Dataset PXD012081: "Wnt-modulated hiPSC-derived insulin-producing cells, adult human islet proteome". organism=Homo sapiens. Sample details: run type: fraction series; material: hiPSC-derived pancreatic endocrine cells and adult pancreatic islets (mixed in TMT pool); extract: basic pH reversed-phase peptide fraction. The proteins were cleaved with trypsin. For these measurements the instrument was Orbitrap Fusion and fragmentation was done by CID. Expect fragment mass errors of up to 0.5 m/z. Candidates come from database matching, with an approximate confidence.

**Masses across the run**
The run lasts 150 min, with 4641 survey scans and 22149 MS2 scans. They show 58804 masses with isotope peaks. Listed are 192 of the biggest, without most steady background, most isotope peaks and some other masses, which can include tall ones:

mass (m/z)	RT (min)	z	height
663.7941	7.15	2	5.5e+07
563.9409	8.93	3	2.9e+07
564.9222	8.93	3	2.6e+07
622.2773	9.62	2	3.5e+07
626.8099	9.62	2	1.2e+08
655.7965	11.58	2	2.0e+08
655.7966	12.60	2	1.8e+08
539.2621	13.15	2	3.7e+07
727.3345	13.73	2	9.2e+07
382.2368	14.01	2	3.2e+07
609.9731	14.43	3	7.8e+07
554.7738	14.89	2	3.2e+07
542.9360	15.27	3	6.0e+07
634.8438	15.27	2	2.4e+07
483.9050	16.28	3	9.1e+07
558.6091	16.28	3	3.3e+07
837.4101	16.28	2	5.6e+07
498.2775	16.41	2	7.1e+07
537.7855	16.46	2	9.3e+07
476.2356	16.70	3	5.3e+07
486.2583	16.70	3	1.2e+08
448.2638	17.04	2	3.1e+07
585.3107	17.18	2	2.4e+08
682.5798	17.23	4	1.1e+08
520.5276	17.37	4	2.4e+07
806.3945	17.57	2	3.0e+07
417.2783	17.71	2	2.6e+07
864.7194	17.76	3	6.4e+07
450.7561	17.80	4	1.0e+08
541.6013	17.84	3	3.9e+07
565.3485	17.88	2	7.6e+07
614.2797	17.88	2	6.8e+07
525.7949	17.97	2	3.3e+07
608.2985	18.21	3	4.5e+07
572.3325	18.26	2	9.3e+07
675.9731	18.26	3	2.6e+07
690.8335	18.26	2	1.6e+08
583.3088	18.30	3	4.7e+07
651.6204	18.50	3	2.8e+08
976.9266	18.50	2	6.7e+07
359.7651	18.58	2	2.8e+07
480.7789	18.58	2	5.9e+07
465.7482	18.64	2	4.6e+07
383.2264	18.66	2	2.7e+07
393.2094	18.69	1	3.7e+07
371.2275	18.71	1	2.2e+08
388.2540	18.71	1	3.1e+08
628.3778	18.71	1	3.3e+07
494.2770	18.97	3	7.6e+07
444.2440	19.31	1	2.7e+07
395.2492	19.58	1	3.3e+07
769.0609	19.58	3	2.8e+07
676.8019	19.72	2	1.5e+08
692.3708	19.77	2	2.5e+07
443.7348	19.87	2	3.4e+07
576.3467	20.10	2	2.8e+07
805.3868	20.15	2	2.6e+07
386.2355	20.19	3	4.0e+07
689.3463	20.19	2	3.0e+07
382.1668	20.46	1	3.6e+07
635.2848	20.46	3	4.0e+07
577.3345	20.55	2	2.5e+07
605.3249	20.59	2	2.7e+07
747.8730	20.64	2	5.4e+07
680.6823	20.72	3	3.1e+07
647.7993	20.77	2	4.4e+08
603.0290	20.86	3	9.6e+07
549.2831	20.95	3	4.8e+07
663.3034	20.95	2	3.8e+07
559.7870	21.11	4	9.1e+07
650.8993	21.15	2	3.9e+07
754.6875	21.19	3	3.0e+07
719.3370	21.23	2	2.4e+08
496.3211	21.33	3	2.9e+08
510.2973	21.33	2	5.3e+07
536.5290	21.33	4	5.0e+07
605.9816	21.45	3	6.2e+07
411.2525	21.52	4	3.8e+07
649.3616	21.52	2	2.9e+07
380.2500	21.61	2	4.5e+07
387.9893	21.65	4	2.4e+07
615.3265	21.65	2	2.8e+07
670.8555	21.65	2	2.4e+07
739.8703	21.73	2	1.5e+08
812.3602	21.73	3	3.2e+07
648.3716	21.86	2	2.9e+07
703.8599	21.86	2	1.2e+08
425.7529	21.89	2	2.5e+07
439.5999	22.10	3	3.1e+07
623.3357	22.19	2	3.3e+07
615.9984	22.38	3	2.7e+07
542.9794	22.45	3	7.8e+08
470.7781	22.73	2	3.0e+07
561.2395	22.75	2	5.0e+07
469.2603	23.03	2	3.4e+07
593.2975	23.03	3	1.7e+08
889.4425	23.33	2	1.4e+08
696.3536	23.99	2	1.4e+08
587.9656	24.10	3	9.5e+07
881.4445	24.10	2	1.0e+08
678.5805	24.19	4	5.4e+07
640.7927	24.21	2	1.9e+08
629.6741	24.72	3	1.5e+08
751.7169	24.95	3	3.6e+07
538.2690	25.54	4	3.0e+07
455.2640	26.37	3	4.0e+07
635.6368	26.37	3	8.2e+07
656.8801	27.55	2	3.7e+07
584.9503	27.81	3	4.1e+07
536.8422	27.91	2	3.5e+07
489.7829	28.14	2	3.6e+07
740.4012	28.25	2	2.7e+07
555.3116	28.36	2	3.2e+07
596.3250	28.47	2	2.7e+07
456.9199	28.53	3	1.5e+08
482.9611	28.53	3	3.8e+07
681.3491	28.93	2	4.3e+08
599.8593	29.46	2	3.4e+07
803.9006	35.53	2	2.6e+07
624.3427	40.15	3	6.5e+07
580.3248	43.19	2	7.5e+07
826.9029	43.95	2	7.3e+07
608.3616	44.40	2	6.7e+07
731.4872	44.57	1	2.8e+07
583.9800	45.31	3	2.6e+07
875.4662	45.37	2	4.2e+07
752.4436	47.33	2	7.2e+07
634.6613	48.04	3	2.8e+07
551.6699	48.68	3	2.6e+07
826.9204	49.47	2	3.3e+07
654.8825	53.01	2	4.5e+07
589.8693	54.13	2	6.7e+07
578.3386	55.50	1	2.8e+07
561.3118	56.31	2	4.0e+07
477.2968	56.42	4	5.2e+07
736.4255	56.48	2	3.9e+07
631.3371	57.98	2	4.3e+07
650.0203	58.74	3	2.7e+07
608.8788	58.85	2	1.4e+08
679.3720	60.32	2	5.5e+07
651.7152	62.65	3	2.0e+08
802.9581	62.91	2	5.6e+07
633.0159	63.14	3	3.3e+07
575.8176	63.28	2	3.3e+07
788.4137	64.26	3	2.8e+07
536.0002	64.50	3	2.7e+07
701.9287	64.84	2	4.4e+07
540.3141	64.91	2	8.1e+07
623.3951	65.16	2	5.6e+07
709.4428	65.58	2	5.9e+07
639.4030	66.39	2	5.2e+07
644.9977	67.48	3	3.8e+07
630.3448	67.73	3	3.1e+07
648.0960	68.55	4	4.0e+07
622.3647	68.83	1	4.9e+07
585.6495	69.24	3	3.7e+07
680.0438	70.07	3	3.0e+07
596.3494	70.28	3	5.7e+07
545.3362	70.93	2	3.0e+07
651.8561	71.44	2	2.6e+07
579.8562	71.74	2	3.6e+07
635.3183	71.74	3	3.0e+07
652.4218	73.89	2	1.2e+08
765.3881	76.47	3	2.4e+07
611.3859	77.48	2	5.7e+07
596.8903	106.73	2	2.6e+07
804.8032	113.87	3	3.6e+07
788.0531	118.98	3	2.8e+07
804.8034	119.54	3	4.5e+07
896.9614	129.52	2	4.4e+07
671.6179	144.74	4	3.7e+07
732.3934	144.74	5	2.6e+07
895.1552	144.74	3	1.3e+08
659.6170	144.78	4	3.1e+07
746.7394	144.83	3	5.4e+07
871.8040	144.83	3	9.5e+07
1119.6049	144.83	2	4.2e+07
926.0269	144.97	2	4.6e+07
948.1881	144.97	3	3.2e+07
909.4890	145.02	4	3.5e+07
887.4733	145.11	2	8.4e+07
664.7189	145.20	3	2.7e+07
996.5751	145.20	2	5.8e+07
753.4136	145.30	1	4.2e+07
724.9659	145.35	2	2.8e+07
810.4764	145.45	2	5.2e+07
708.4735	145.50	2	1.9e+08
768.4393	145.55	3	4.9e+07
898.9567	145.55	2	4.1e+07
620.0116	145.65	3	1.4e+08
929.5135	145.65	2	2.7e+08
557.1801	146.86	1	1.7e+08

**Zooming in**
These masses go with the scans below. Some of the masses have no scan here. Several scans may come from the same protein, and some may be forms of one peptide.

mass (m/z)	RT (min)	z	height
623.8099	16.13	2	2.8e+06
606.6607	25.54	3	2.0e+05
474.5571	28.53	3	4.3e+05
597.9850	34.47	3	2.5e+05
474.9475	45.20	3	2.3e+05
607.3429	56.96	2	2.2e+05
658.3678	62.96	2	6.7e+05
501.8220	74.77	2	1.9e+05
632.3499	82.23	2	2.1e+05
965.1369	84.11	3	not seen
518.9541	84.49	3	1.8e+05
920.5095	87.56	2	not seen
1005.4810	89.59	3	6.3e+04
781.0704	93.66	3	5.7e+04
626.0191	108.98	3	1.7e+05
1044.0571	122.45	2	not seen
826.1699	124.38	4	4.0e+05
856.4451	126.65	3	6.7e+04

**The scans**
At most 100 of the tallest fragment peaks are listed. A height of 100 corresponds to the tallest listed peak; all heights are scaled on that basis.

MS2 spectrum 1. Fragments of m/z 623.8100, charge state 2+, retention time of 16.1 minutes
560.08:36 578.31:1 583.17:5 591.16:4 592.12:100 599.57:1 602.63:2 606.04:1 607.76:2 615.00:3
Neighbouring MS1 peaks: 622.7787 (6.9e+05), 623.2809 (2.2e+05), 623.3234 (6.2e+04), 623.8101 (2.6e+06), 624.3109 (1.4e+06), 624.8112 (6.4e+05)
Best candidate: [TMT6plex]-M[Oxidation]ITM[Oxidation]YGNR, probability 60%
From: Exportin-7 (XPO7, Q9UIA9), if the peptide is right
Marked peaks:
| m/z | ion |
|---|---|
| 591.16 | b3 |
| 615.00 | p-H2O^2 |

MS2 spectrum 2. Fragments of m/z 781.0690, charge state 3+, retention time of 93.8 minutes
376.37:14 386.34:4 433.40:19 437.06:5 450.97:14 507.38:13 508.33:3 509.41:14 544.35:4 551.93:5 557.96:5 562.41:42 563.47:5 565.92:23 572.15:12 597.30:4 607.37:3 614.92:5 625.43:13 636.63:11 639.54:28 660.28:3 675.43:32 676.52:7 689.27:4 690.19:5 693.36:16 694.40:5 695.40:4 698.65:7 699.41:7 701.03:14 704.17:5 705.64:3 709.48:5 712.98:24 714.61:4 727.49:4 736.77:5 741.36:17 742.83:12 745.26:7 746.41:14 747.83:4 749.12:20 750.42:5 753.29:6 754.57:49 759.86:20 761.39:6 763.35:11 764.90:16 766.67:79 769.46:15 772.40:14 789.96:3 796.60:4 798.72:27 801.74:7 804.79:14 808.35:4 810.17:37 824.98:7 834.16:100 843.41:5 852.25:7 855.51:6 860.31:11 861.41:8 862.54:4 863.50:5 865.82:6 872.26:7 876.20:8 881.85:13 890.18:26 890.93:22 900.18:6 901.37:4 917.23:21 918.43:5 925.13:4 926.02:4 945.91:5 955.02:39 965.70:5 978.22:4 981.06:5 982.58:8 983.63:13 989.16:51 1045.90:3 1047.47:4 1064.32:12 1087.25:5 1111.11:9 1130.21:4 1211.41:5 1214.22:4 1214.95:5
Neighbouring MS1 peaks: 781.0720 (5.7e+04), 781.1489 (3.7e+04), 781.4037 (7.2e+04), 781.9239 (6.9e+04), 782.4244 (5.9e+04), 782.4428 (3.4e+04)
Best candidate: [TMT6plex]-TEHGSEM[Oxidation]LFFGNAIEGK[TMT6plex], probability 99%
From: Apolipoprotein B-100 (APOB, P04114)
Marked peaks:
| m/z | ion |
|---|---|
| 376.37 | y1 |
| 433.40 | y2 |
| 509.41 | b7^2 |
| 544.35 | y3-H2O |
| 562.41 | y3 |
| 563.47 | y3 iso1 |
| 565.92 | b8^2 |
| 597.30 | b3 |
| 639.54 | b9^2 |
| 675.43 | y4 |
| 676.52 | y4 iso1 |
| 712.98 | b10^2 |
| 741.36 | b5 or b11^2 |
| 746.41 | y5 |
| 798.72 | b12^2 |
| 834.16 | b13^2 |
| 860.31 | y6 |
| 861.41 | y6 iso1 |
| 890.93 | b14^2 |
| 955.02 | b15^2 |
| 983.63 | b16^2 |

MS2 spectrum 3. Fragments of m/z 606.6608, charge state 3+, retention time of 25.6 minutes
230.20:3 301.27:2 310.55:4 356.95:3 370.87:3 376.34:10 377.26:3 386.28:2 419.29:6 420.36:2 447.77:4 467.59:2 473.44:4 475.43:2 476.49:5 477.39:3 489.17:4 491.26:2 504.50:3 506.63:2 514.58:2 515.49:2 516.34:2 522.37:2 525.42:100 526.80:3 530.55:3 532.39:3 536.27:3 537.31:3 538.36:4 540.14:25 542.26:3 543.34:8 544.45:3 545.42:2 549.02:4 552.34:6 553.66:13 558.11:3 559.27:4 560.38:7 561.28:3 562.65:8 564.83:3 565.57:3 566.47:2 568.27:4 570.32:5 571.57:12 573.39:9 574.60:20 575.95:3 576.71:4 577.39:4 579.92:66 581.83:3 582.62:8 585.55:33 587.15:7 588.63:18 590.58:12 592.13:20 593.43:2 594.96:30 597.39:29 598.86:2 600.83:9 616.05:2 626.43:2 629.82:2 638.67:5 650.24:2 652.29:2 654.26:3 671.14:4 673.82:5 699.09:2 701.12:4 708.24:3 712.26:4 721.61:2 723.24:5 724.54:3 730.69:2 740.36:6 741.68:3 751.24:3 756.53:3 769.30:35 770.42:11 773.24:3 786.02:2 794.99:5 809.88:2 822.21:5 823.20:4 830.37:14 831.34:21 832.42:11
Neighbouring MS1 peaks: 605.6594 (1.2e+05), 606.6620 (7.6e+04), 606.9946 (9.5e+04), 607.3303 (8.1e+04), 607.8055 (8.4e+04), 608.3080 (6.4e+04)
Best candidate: [TMT6plex]-REPGAPPDPETPAVR, probability 85%
From: Rho guanine nucleotide exchange factor 10 (ARHGEF10, O15013)
Marked peaks:
| m/z | ion |
|---|---|
| 376.34 | y7-H2O^2 |
| 386.28 | b1 |
| 525.42 | b8^2 |
| 540.14 | y10^2 |
| 543.34 | y5 |
| 544.45 | y5 iso1 |
| 594.96 | y12-H2O^2 |
| 600.83 | p-H2O^3 |
| 740.36 | b5 |
| 769.30 | y7 |
| 770.42 | y7 iso1 |

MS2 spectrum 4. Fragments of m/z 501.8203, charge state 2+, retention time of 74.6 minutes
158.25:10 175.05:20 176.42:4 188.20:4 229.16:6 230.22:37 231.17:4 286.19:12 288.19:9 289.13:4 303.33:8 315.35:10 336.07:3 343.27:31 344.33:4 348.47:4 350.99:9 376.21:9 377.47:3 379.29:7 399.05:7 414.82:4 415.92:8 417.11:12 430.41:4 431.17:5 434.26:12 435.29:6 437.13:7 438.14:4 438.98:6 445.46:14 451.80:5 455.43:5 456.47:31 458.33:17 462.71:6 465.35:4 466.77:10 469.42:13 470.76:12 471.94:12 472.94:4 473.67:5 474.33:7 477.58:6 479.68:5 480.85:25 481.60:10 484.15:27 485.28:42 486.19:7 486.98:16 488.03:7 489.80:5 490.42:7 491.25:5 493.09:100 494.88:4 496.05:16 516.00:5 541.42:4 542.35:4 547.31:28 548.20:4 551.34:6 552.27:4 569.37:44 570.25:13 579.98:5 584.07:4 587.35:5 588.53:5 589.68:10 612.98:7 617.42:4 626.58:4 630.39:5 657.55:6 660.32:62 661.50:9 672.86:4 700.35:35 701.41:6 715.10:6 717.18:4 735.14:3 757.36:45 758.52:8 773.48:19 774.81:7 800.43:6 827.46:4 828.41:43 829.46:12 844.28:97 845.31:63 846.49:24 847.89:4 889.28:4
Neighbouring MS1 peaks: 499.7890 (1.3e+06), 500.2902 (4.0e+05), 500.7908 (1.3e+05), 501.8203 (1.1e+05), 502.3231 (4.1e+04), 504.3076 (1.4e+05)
Best candidate: [TMT6plex]-LLLMGAR, probability 99%
From: Apolipoprotein B-100 (APOB, P04114)
Marked peaks:
| m/z | ion |
|---|---|
| 175.05 | y1 |
| 286.19 | y3-NH3 |
| 315.35 | a1 |
| 343.27 | b1 |
| 417.11 | y4-NH3 |
| 434.26 | y4 |
| 456.47 | b2 |
| 493.09 | p-H2O^2 |
| 541.42 | a3 |
| 547.31 | y5 |
| 548.20 | y5 iso1 |
| 551.34 | b3-H2O |
| 569.37 | b3 |
| 570.25 | b3 iso1 |
| 660.32 | y6 |
| 661.50 | y6 iso1 |
| 700.35 | b4 |
| 701.41 | b4 iso1 |
| 757.36 | b5 |
| 758.52 | b5 iso1 |
| 828.41 | b6 |
| 829.46 | b6 iso1 |

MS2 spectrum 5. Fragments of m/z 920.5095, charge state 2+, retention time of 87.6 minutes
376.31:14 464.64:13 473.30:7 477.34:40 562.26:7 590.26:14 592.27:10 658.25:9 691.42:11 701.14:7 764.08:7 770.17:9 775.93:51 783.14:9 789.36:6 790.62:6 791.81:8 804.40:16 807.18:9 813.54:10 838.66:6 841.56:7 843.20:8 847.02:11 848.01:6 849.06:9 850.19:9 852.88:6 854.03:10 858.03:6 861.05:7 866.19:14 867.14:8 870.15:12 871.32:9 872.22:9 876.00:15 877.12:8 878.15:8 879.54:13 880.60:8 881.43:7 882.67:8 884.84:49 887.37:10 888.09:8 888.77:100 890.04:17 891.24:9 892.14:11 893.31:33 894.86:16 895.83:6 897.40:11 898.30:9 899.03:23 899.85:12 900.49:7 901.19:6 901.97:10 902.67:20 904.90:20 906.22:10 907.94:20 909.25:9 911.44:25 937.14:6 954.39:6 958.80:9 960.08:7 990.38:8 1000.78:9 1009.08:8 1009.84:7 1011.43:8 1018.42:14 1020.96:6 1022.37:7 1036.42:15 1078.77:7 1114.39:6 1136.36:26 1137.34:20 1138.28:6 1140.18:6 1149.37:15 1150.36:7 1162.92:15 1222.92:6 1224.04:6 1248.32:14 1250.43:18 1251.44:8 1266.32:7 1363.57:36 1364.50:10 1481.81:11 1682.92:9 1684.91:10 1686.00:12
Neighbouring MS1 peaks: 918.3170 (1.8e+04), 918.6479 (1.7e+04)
Best candidate: [TMT6plex]-ESGSPYSVLVDTK[TMT6plex], probability 99%
From: Zinc finger protein 652 (ZNF652, Q9Y2D9)
Marked peaks:
| m/z | ion |
|---|---|
| 376.31 | y1 |
| 477.34 | y2 |
| 562.26 | a4 |
| 590.26 | b4 |
| 592.27 | y3 |
| 691.42 | y4 |
| 804.40 | y5 |
| 850.19 | b6 |
| 911.44 | p-H2O^2 |
| 990.38 | y7 |
| 1018.42 | b8-H2O |
| 1036.42 | b8 |
| 1149.37 | b9 |
| 1150.36 | b9 iso1 |
| 1250.43 | y9 |
| 1251.44 | y9 iso1 |
| 1363.57 | b11 |
| 1364.50 | b11 iso1 |
| 1481.81 | y12 |

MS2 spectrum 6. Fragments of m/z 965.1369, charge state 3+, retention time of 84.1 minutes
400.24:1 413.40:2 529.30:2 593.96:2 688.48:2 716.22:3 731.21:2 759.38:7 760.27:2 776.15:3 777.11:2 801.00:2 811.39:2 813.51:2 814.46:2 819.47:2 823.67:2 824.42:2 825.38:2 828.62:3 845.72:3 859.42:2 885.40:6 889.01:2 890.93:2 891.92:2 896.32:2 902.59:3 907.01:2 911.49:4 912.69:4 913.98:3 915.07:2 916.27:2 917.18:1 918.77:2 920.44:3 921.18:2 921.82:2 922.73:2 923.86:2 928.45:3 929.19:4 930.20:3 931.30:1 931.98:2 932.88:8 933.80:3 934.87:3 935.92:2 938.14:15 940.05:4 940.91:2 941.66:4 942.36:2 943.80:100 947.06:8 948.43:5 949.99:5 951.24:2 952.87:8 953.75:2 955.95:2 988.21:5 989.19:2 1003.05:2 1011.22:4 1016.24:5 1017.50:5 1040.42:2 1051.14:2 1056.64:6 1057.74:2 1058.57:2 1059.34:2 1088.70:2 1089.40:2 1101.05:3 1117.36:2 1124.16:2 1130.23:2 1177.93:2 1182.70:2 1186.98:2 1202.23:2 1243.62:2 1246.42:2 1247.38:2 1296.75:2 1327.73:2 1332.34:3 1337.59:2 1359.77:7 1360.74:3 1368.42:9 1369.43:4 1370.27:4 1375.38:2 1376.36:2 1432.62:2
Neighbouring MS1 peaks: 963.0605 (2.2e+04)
Best candidate: [TMT6plex]-AVESC[Carbamidomethyl]PDEEEGPFSLPEEERK[TMT6plex] via the M+1 peak, probability 35%
From: Rho guanine nucleotide exchange factor 18 (ARHGEF18, Q6ZSZ5), if the peptide is right
Marked peaks:
| m/z | ion |
|---|---|
| 943.80 | y14-H2O^2 |
| 1182.70 | y18^2 |
| 1246.42 | b9 |
| 1247.38 | b9 iso1 |
| 1296.75 | y20^2 |

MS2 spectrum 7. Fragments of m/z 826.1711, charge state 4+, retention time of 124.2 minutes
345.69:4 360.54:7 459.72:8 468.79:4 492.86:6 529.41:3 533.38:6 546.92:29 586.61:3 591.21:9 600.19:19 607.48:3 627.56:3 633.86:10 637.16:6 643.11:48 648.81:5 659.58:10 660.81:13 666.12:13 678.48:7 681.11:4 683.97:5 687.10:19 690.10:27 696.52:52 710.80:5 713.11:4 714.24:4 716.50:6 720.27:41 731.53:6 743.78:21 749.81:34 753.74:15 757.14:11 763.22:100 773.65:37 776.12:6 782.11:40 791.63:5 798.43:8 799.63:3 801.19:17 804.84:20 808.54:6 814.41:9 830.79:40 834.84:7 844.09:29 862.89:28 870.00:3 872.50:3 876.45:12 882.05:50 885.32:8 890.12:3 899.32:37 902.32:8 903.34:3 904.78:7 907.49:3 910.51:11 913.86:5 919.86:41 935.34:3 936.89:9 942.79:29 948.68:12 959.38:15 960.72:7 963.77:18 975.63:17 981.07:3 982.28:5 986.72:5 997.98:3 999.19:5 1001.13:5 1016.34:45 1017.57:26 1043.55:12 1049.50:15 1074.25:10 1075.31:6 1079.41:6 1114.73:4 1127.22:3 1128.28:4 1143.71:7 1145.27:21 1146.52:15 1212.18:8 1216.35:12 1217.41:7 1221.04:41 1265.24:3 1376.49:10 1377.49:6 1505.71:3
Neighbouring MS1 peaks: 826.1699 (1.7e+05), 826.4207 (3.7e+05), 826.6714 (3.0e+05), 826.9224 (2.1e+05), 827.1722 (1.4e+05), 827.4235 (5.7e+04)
Best candidate: [TMT6plex]-DFVSALPDK[TMT6plex]LDHEC[Carbamidomethyl]AEGGENLSVGQR, probability 99%
From: Multidrug resistance-associated protein 1 (ABCC1, P33527)
Marked peaks:
| m/z | ion |
|---|---|
| 360.54 | y3 |
| 529.41 | y5-NH3 |
| 643.11 | b13^3 |
| 659.58 | y6 |
| 678.48 | b4 |
| 696.52 | b14^3 |
| 731.53 | b5-H2O |
| 743.78 | y18^3 |
| 749.81 | b5 |
| 753.74 | y14^2 |
| 763.22 | b16^3 |
| 773.65 | y7 |
| 782.11 | y19^3 or b17^3 |
| 801.19 | b18^3 |
| 814.41 | y20^3 |
| 830.79 | b11^2 |
| 844.09 | b19^3 |
| 862.89 | b6 |
| 882.05 | b20^3 |
| 899.32 | b12^2 |
| 919.86 | b21^3 |
| 948.68 | b22^3 |
| 963.77 | b13^2 |
| 1043.55 | b25^3 or b14^2 |
| 1079.41 | b15^2 |
| 1114.73 | y18^2 |
| 1143.71 | b16^2 |
| 1221.04 | y20^2 |
| 1265.24 | b19^2 |
| 1505.71 | y14 |

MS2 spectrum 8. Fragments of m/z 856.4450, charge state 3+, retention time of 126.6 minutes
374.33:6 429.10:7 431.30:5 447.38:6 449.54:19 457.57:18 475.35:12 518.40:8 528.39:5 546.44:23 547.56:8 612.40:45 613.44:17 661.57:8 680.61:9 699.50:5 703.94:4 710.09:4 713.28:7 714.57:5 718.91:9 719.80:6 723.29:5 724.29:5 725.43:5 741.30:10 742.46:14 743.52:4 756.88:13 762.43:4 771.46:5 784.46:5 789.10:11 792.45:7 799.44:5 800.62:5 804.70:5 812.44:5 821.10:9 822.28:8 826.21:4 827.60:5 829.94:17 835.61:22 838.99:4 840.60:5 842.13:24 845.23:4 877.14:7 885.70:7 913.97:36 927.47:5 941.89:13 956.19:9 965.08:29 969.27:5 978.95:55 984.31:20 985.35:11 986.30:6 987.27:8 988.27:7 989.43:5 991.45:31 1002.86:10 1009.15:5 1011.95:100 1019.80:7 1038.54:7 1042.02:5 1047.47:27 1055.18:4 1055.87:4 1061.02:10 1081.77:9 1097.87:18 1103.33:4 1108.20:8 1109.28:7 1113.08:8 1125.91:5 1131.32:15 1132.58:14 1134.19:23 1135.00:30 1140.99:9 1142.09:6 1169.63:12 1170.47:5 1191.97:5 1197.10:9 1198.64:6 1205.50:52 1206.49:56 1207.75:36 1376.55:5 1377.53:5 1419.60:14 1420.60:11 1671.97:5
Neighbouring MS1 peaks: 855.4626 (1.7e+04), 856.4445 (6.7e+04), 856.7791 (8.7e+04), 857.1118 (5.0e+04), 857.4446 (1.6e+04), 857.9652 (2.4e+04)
Best candidate: [TMT6plex]-GSTAPVGGGAFPTIVEREPWD[Dehydrated]GR, probability 80%
From: Protein disulfide-isomerase A6 (PDIA6, Q15084), if the peptide is right
Marked peaks:
| m/z | ion |
|---|---|
| 374.33 | b2 |
| 449.54 | y7^2 |
| 475.35 | b3 |
| 518.40 | a4 |
| 528.39 | b4-H2O |
| 546.44 | b4 |
| 547.56 | b4 iso1 |
| 612.40 | y5 |
| 613.44 | y5 iso1 |
| 718.91 | y12^2 |
| 723.29 | y6-H2O |
| 741.30 | y6 |
| 742.46 | b6 |
| 743.52 | b6 iso1 |
| 792.45 | y13^2 |
| 799.44 | b7 |
| 978.95 | b18^2 |
| 1011.95 | y19^2 |
| 1047.47 | y20^2 |
| 1097.87 | y21^2 |
| 1140.99 | y22^2 |
| 1197.10 | b22^2 |

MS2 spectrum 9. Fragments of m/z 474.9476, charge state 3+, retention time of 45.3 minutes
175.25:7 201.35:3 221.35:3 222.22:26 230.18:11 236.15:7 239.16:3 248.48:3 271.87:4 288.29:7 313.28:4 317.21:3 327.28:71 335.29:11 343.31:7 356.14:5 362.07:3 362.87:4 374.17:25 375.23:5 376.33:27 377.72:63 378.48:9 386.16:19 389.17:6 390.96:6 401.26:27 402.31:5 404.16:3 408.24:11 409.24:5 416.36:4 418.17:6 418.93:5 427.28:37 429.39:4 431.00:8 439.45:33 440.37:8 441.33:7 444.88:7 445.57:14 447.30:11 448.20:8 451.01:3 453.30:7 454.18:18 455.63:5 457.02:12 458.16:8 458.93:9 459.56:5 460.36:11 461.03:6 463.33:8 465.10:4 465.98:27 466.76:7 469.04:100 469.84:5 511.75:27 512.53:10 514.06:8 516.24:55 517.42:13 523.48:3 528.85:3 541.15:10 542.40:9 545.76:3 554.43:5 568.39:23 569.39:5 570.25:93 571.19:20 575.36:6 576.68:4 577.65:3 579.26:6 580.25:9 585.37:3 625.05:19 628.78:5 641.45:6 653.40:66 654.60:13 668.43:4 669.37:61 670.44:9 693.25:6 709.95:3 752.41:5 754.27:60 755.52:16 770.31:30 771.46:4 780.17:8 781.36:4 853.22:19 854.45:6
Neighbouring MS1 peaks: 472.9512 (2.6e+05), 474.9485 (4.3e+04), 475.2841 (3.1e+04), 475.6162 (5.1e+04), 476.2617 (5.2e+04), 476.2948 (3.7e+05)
Best candidate: [TMT6plex]-GSPVVTHDLLR, probability 99%
From: E3 ubiquitin-protein ligase HECTD1 (HECTD1, Q9ULT8)
Marked peaks:
| m/z | ion |
|---|---|
| 327.28 | y5^2 |
| 335.29 | b5^2 |
| 356.14 | b2-H2O |
| 374.17 | b2 |
| 375.23 | b2 iso1 |
| 377.72 | y6^2 |
| 386.16 | b6^2 |
| 401.26 | y3 |
| 402.31 | y3 iso1 |
| 427.28 | y7^2 |
| 454.18 | b7^2 |
| 469.04 | p-H2O^3 |
| 511.75 | b8^2 |
| 516.24 | y4 |
| 517.42 | y4 iso1 |
| 568.39 | b9^2 |
| 570.25 | b4 |
| 571.19 | b4 iso1 |
| 625.05 | b10^2 |
| 653.40 | y5 |
| 669.37 | b5 |
| 670.44 | b5 iso1 |
| 754.27 | y6 |
| 770.31 | b6 |
| 771.46 | b6 iso1 |

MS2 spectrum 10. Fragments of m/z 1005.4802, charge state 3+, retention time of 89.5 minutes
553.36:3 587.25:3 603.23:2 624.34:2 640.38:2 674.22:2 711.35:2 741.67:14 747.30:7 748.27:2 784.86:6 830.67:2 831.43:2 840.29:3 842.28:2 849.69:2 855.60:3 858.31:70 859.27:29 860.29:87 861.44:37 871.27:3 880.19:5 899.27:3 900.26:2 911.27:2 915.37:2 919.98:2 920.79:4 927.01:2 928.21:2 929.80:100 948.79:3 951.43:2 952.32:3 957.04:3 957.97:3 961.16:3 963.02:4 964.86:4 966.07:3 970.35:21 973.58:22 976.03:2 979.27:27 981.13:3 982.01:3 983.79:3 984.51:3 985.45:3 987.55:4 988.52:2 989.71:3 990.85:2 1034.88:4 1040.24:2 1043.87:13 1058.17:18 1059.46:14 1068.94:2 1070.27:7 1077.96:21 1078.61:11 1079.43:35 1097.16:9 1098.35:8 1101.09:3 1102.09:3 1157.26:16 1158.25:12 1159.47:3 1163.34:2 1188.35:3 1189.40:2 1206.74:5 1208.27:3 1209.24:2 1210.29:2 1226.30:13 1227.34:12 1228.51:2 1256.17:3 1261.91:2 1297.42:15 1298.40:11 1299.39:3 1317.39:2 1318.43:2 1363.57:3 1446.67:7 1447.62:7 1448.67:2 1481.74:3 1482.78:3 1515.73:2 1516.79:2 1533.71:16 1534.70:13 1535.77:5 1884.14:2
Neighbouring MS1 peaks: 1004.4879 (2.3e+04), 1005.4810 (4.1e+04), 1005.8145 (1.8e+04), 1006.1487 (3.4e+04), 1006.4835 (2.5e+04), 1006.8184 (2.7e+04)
Best candidate: [TMT6plex]-LSDSDIPGSSEESPQVVEAPGTESDPR, probability 99%
From: Rho guanine nucleotide exchange factor 18 (ARHGEF18, Q6ZSZ5)
Marked peaks:
| m/z | ion |
|---|---|
| 741.67 | y14^2 |
| 747.30 | b5 |
| 748.27 | b5 iso1 |
| 784.86 | y15^2 |
| 858.31 | y8 |
| 859.27 | y8 iso1 |
| 860.29 | b6 |
| 861.44 | b6 iso1 |
| 929.80 | b16^2 |
| 970.35 | b17-H2O^2 or b17-NH3^2 |
| 979.27 | b17^2 |
| 1043.87 | b18^2 |
| 1058.17 | y10 |
| 1077.96 | y21^2 |
| 1079.43 | b19^2 |
| 1157.26 | y11 |
| 1158.25 | y11 iso1 |
| 1188.35 | b10 |
| 1189.40 | b10 iso1 |
| 1317.39 | b11 |
| 1446.67 | b12 |
| 1447.62 | b12 iso1 |
| 1481.74 | y14 |
| 1482.78 | y14 iso1 |
| 1533.71 | b13 |
| 1534.70 | b13 iso1 |

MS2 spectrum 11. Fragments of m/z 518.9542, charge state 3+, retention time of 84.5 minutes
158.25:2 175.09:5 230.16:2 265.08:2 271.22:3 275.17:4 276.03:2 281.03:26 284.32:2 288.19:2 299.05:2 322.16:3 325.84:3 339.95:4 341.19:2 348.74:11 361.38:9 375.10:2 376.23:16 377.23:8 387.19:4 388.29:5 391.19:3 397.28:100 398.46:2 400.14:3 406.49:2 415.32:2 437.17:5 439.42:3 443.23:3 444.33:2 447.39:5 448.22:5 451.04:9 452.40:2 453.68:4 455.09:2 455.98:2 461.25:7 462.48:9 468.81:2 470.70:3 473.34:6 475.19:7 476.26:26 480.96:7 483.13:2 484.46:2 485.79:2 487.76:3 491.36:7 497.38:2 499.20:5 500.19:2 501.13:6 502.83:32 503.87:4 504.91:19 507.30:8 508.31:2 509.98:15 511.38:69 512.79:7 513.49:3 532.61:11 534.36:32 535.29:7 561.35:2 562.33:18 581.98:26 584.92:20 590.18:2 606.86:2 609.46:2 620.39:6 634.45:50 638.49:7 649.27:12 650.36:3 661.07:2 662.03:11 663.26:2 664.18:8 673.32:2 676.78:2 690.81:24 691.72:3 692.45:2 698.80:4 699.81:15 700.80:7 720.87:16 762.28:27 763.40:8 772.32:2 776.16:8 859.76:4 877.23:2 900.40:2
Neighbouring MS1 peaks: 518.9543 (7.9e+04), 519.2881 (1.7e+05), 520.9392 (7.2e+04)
Best candidate: [TMT6plex]-YREDLDFVLR, probability 99%
From: Multidrug resistance-associated protein 1 (ABCC1, P33527)
Marked peaks:
| m/z | ion |
|---|---|
| 175.09 | y1 |
| 288.19 | y2 |
| 387.19 | y3 |
| 397.28 | b4^2 |
| 511.38 | b6^2 |
| 534.36 | y4 |
| 535.29 | y4 iso1 |
| 581.98 | y9^2 |
| 584.92 | b7^2 |
| 634.45 | b8^2 |
| 649.27 | y5 |
| 690.81 | b9^2 |
| 762.28 | y6 |
| 763.40 | y6 iso1 |
| 776.16 | b4-NH3 |

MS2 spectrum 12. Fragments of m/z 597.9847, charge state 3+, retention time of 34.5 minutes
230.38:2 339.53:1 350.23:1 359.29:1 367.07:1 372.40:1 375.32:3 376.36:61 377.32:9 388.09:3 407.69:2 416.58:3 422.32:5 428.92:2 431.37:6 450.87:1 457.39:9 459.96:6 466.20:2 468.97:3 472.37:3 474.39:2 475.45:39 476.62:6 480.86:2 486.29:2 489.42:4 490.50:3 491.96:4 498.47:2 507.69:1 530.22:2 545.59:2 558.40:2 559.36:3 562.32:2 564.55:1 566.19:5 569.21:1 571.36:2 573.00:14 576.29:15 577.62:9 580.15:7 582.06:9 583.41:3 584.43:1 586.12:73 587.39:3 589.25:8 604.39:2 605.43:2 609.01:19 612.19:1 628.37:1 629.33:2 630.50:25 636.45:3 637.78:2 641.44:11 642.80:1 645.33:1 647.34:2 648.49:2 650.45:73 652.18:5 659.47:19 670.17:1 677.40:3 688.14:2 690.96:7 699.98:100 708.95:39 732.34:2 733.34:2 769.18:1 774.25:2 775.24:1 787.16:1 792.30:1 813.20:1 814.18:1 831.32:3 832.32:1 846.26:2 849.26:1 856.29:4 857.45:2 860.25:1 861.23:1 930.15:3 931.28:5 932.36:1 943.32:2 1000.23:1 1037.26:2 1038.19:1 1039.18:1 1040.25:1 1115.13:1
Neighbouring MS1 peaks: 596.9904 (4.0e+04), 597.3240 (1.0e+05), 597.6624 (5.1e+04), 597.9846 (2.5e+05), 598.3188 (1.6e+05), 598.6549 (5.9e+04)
Best candidate: [TMT6plex]-DDVAPESGDTTVK[TMT6plex], probability 99%
From: Ribosomal L1 domain-containing protein 1 (RSL1D1, O76021)
Marked peaks:
| m/z | ion |
|---|---|
| 376.36 | y1 |
| 377.32 | y1 iso1 |
| 457.39 | y2-H2O |
| 468.97 | y7^2 |
| 472.37 | b7^2 |
| 475.45 | y2 |
| 476.62 | y2 iso1 |
| 559.36 | b3 |
| 573.00 | y9-H2O^2 |
| 576.29 | y3 |
| 582.06 | y9^2 |
| 609.01 | b10^2 |
| 630.50 | b4 |
| 650.45 | b11-H2O^2 |
| 659.47 | b11^2 or y4-H2O |
| 677.40 | y4 |
| 699.98 | b12-H2O^2 |
| 708.95 | b12^2 |

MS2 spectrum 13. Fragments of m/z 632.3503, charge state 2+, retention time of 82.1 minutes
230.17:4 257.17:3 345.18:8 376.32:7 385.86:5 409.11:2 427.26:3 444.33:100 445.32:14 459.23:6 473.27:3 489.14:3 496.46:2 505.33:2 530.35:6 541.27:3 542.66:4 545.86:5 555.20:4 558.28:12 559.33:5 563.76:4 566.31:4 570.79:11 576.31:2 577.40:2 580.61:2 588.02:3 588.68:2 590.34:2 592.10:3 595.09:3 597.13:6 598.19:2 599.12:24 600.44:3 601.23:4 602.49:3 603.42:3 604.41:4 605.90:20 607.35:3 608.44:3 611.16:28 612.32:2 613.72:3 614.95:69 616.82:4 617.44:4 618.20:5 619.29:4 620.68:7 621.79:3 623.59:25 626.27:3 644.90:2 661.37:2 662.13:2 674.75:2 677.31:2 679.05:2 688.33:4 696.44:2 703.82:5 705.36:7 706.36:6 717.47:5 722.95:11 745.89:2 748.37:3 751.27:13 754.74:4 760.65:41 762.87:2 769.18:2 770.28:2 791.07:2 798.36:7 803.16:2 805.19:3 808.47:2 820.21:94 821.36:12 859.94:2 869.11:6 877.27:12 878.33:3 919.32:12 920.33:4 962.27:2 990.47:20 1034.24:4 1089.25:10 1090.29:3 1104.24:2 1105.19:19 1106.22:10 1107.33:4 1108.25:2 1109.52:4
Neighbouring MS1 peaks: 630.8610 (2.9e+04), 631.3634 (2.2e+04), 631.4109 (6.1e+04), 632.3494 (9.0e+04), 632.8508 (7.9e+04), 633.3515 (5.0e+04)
Best candidate: [TMT6plex]-DNVFDGLVR, probability 99%
From: Apolipoprotein B-100 (APOB, P04114)
Marked peaks:
| m/z | ion |
|---|---|
| 257.17 | y2-NH3 |
| 345.18 | b1 |
| 427.26 | y4-NH3 |
| 444.33 | y4 |
| 445.32 | y4 iso1 |
| 459.23 | b2 |
| 530.35 | a3 |
| 558.28 | b3 |
| 623.59 | p-H2O^2 |
| 705.36 | b4 |
| 820.21 | b5 |
| 821.36 | b5 iso1 |
| 877.27 | b6 |
| 878.33 | b6 iso1 |
| 919.32 | y8 |
| 920.33 | y8 iso1 |
| 990.47 | b7 |

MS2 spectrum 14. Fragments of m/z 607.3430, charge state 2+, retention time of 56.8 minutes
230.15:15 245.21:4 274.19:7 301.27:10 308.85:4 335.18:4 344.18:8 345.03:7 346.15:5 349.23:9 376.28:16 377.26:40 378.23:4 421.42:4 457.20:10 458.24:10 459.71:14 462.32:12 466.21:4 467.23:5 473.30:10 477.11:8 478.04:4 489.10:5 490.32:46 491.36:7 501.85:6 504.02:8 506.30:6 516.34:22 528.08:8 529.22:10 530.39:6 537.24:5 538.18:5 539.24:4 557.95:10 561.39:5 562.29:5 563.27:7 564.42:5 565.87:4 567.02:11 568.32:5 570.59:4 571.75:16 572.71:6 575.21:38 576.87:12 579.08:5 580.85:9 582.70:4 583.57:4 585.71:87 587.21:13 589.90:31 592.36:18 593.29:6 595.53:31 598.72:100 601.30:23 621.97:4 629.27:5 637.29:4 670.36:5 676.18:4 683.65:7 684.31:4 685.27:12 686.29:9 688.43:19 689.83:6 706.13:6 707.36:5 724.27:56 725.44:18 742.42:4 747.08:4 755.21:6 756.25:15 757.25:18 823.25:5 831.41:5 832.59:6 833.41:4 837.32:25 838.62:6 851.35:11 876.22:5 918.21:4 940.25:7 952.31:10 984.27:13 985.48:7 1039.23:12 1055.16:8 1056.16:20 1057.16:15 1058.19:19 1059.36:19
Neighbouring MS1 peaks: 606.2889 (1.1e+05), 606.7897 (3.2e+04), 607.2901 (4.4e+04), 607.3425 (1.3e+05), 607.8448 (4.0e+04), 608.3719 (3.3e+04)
Best candidate: [TMT6plex]-FIPTYTSR, probability 99%
From: PAN2-PAN3 deadenylation complex catalytic subunit PAN2 (PAN2, Q504Q3)
Marked peaks:
| m/z | ion |
|---|---|
| 349.23 | a1 |
| 377.26 | b1 |
| 378.23 | b1 iso1 |
| 462.32 | a2 |
| 490.32 | b2 |
| 491.36 | b2 iso1 |
| 587.21 | b3 |
| 598.72 | p-H2O^2 |
| 670.36 | b4-H2O |
| 688.43 | b4 |
| 724.27 | y6 |
| 725.44 | y6 iso1 |
| 837.32 | y7 |
| 851.35 | b5 |
| 952.31 | b6 |

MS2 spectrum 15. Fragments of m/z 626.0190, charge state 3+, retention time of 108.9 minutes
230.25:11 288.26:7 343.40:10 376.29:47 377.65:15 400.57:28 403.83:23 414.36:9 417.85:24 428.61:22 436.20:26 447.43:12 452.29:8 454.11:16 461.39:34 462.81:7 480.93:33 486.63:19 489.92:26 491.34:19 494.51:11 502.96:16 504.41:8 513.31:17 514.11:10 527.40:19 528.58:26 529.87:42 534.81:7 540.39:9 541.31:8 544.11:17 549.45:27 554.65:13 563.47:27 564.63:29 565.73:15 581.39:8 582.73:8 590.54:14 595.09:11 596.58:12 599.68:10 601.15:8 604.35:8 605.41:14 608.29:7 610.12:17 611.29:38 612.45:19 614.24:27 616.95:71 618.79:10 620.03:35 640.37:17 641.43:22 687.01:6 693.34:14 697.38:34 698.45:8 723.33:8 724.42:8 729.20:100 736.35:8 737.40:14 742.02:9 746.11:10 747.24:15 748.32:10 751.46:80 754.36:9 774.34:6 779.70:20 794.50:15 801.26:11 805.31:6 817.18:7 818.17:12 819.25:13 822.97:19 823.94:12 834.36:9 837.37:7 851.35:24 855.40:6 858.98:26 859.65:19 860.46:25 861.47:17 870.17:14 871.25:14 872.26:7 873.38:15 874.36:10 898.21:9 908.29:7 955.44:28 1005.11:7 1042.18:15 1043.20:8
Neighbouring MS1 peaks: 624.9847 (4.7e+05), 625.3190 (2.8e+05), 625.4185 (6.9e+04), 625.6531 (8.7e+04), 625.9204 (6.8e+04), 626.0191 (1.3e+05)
Best candidate: [TMT6plex]-IIALGHSGFEMDK[TMT6plex], probability 95%
From: 5'-nucleotidase (NT5E, P21589)
Marked peaks:
| m/z | ion |
|---|---|
| 376.29 | y1 |
| 417.85 | b6^2 |
| 452.29 | b7-H2O^2 |
| 461.39 | b7^2 |
| 480.93 | b8-H2O^2 |
| 489.92 | b8^2 |
| 491.34 | y2 |
| 527.40 | b3 |
| 563.47 | b9^2 |
| 581.39 | y8-H2O^2 |
| 590.54 | y8^2 |
| 604.35 | y3-H2O |
| 618.79 | y9^2 or b10-H2O^2 |
| 620.03 | p-H2O^3 |
| 640.37 | b4 |
| 693.34 | b11^2 |
| 697.38 | b5 |
| 698.45 | b5 iso1 |
| 751.46 | y4 |
| 955.44 | y6 |

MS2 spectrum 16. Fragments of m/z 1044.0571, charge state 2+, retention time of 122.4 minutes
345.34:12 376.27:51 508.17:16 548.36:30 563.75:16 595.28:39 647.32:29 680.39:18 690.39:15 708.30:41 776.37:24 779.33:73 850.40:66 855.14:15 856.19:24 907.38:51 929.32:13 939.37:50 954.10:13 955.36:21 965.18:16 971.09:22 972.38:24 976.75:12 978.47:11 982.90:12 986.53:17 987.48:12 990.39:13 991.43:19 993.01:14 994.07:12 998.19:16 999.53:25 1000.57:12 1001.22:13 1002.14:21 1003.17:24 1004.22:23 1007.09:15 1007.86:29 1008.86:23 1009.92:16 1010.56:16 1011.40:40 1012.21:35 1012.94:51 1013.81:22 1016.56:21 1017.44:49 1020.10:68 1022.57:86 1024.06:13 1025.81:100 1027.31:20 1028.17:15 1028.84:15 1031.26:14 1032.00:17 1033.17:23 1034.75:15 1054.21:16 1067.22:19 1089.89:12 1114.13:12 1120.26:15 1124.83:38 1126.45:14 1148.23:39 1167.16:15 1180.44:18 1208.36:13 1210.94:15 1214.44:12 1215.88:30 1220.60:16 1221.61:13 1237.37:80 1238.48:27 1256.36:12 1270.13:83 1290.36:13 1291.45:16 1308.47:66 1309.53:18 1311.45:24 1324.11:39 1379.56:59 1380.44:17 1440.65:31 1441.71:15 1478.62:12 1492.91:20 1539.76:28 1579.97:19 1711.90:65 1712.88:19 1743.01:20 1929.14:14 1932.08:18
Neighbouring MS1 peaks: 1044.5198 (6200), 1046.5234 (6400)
Best candidate: [TMT6plex]-DYSIAAGLQYEVGDK[TMT6plex], probability 99%
From: OTU domain-containing protein 4 (OTUD4, Q01804)
Marked peaks:
| m/z | ion |
|---|---|
| 345.34 | b1 |
| 376.27 | y1 |
| 508.17 | b2 |
| 548.36 | y3 |
| 595.28 | b3 |
| 647.32 | y4 |
| 680.39 | a4 |
| 690.39 | b4-H2O or y11^2 |
| 708.30 | b4 |
| 776.37 | y5 |
| 779.33 | b5 |
| 850.40 | b6 |
| 907.38 | b7 |
| 939.37 | y6 |
| 1180.44 | y8 |
| 1220.60 | y9-NH3 |
| 1221.61 | y9-NH3 iso1 |
| 1237.37 | y9 |
| 1238.48 | y9 iso1 |
| 1308.47 | y10 |
| 1309.53 | y10 iso1 |
| 1311.45 | b10 |
| 1379.56 | y11 |
| 1380.44 | y11 iso1 |
| 1440.65 | b11 |
| 1441.71 | b11 iso1 |
| 1492.91 | y12 |
| 1539.76 | b12 |
| 1579.97 | y13 |
| 1711.90 | b14 |
| 1712.88 | b14 iso1 |
| 1743.01 | y14 |

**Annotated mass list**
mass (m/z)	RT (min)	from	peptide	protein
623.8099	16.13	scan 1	[TMT6plex]-M[Oxidation]ITM[Oxidation]YGNR (uncertain)	XPO7, if the peptide is right
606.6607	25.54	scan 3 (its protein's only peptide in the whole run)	[TMT6plex]-REPGAPPDPETPAVR	ARHGEF10 (rests on one peptide)
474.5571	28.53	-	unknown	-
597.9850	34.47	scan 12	[TMT6plex]-DDVAPESGDTTVK[TMT6plex]	RSL1D1
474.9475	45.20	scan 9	[TMT6plex]-GSPVVTHDLLR	HECTD1
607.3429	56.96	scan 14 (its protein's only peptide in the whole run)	[TMT6plex]-FIPTYTSR	PAN2 (rests on one peptide)
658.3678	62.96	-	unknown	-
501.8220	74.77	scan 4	[TMT6plex]-LLLMGAR	APOB
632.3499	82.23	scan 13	[TMT6plex]-DNVFDGLVR	APOB
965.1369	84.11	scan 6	[TMT6plex]-AVESC[Carbamidomethyl]PDEEEGPFSLPEEERK[TMT6plex] via the M+1 peak (only a guess)	ARHGEF18, if the peptide is right
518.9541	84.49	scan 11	[TMT6plex]-YREDLDFVLR	ABCC1
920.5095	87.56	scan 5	[TMT6plex]-ESGSPYSVLVDTK[TMT6plex]	ZNF652
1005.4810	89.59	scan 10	[TMT6plex]-LSDSDIPGSSEESPQVVEAPGTESDPR	ARHGEF18
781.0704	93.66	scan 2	[TMT6plex]-TEHGSEM[Oxidation]LFFGNAIEGK[TMT6plex]	APOB
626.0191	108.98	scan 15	[TMT6plex]-IIALGHSGFEMDK[TMT6plex]	NT5E
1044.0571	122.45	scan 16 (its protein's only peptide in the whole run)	[TMT6plex]-DYSIAAGLQYEVGDK[TMT6plex]	OTUD4 (rests on one peptide)
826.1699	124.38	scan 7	[TMT6plex]-DFVSALPDK[TMT6plex]LDHEC[Carbamidomethyl]AEGGENLSVGQR	ABCC1
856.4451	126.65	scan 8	[TMT6plex]-GSTAPVGGGAFPTIVEREPWD[Dehydrated]GR (uncertain)	PDIA6, if the peptide is right

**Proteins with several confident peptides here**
- Scans 2, 4 and 13: 3 peptides of Apolipoprotein B-100 (APOB, P04114). These scans cover residues 798-804, 2837-2853 and 4169-4177 of its 4563 residues.
- Scans 7 and 11: 2 peptides of Multidrug resistance-associated protein 1 (ABCC1, P33527). These scans cover residues 1302-1311 and 1410-1435 of its 1531 residues.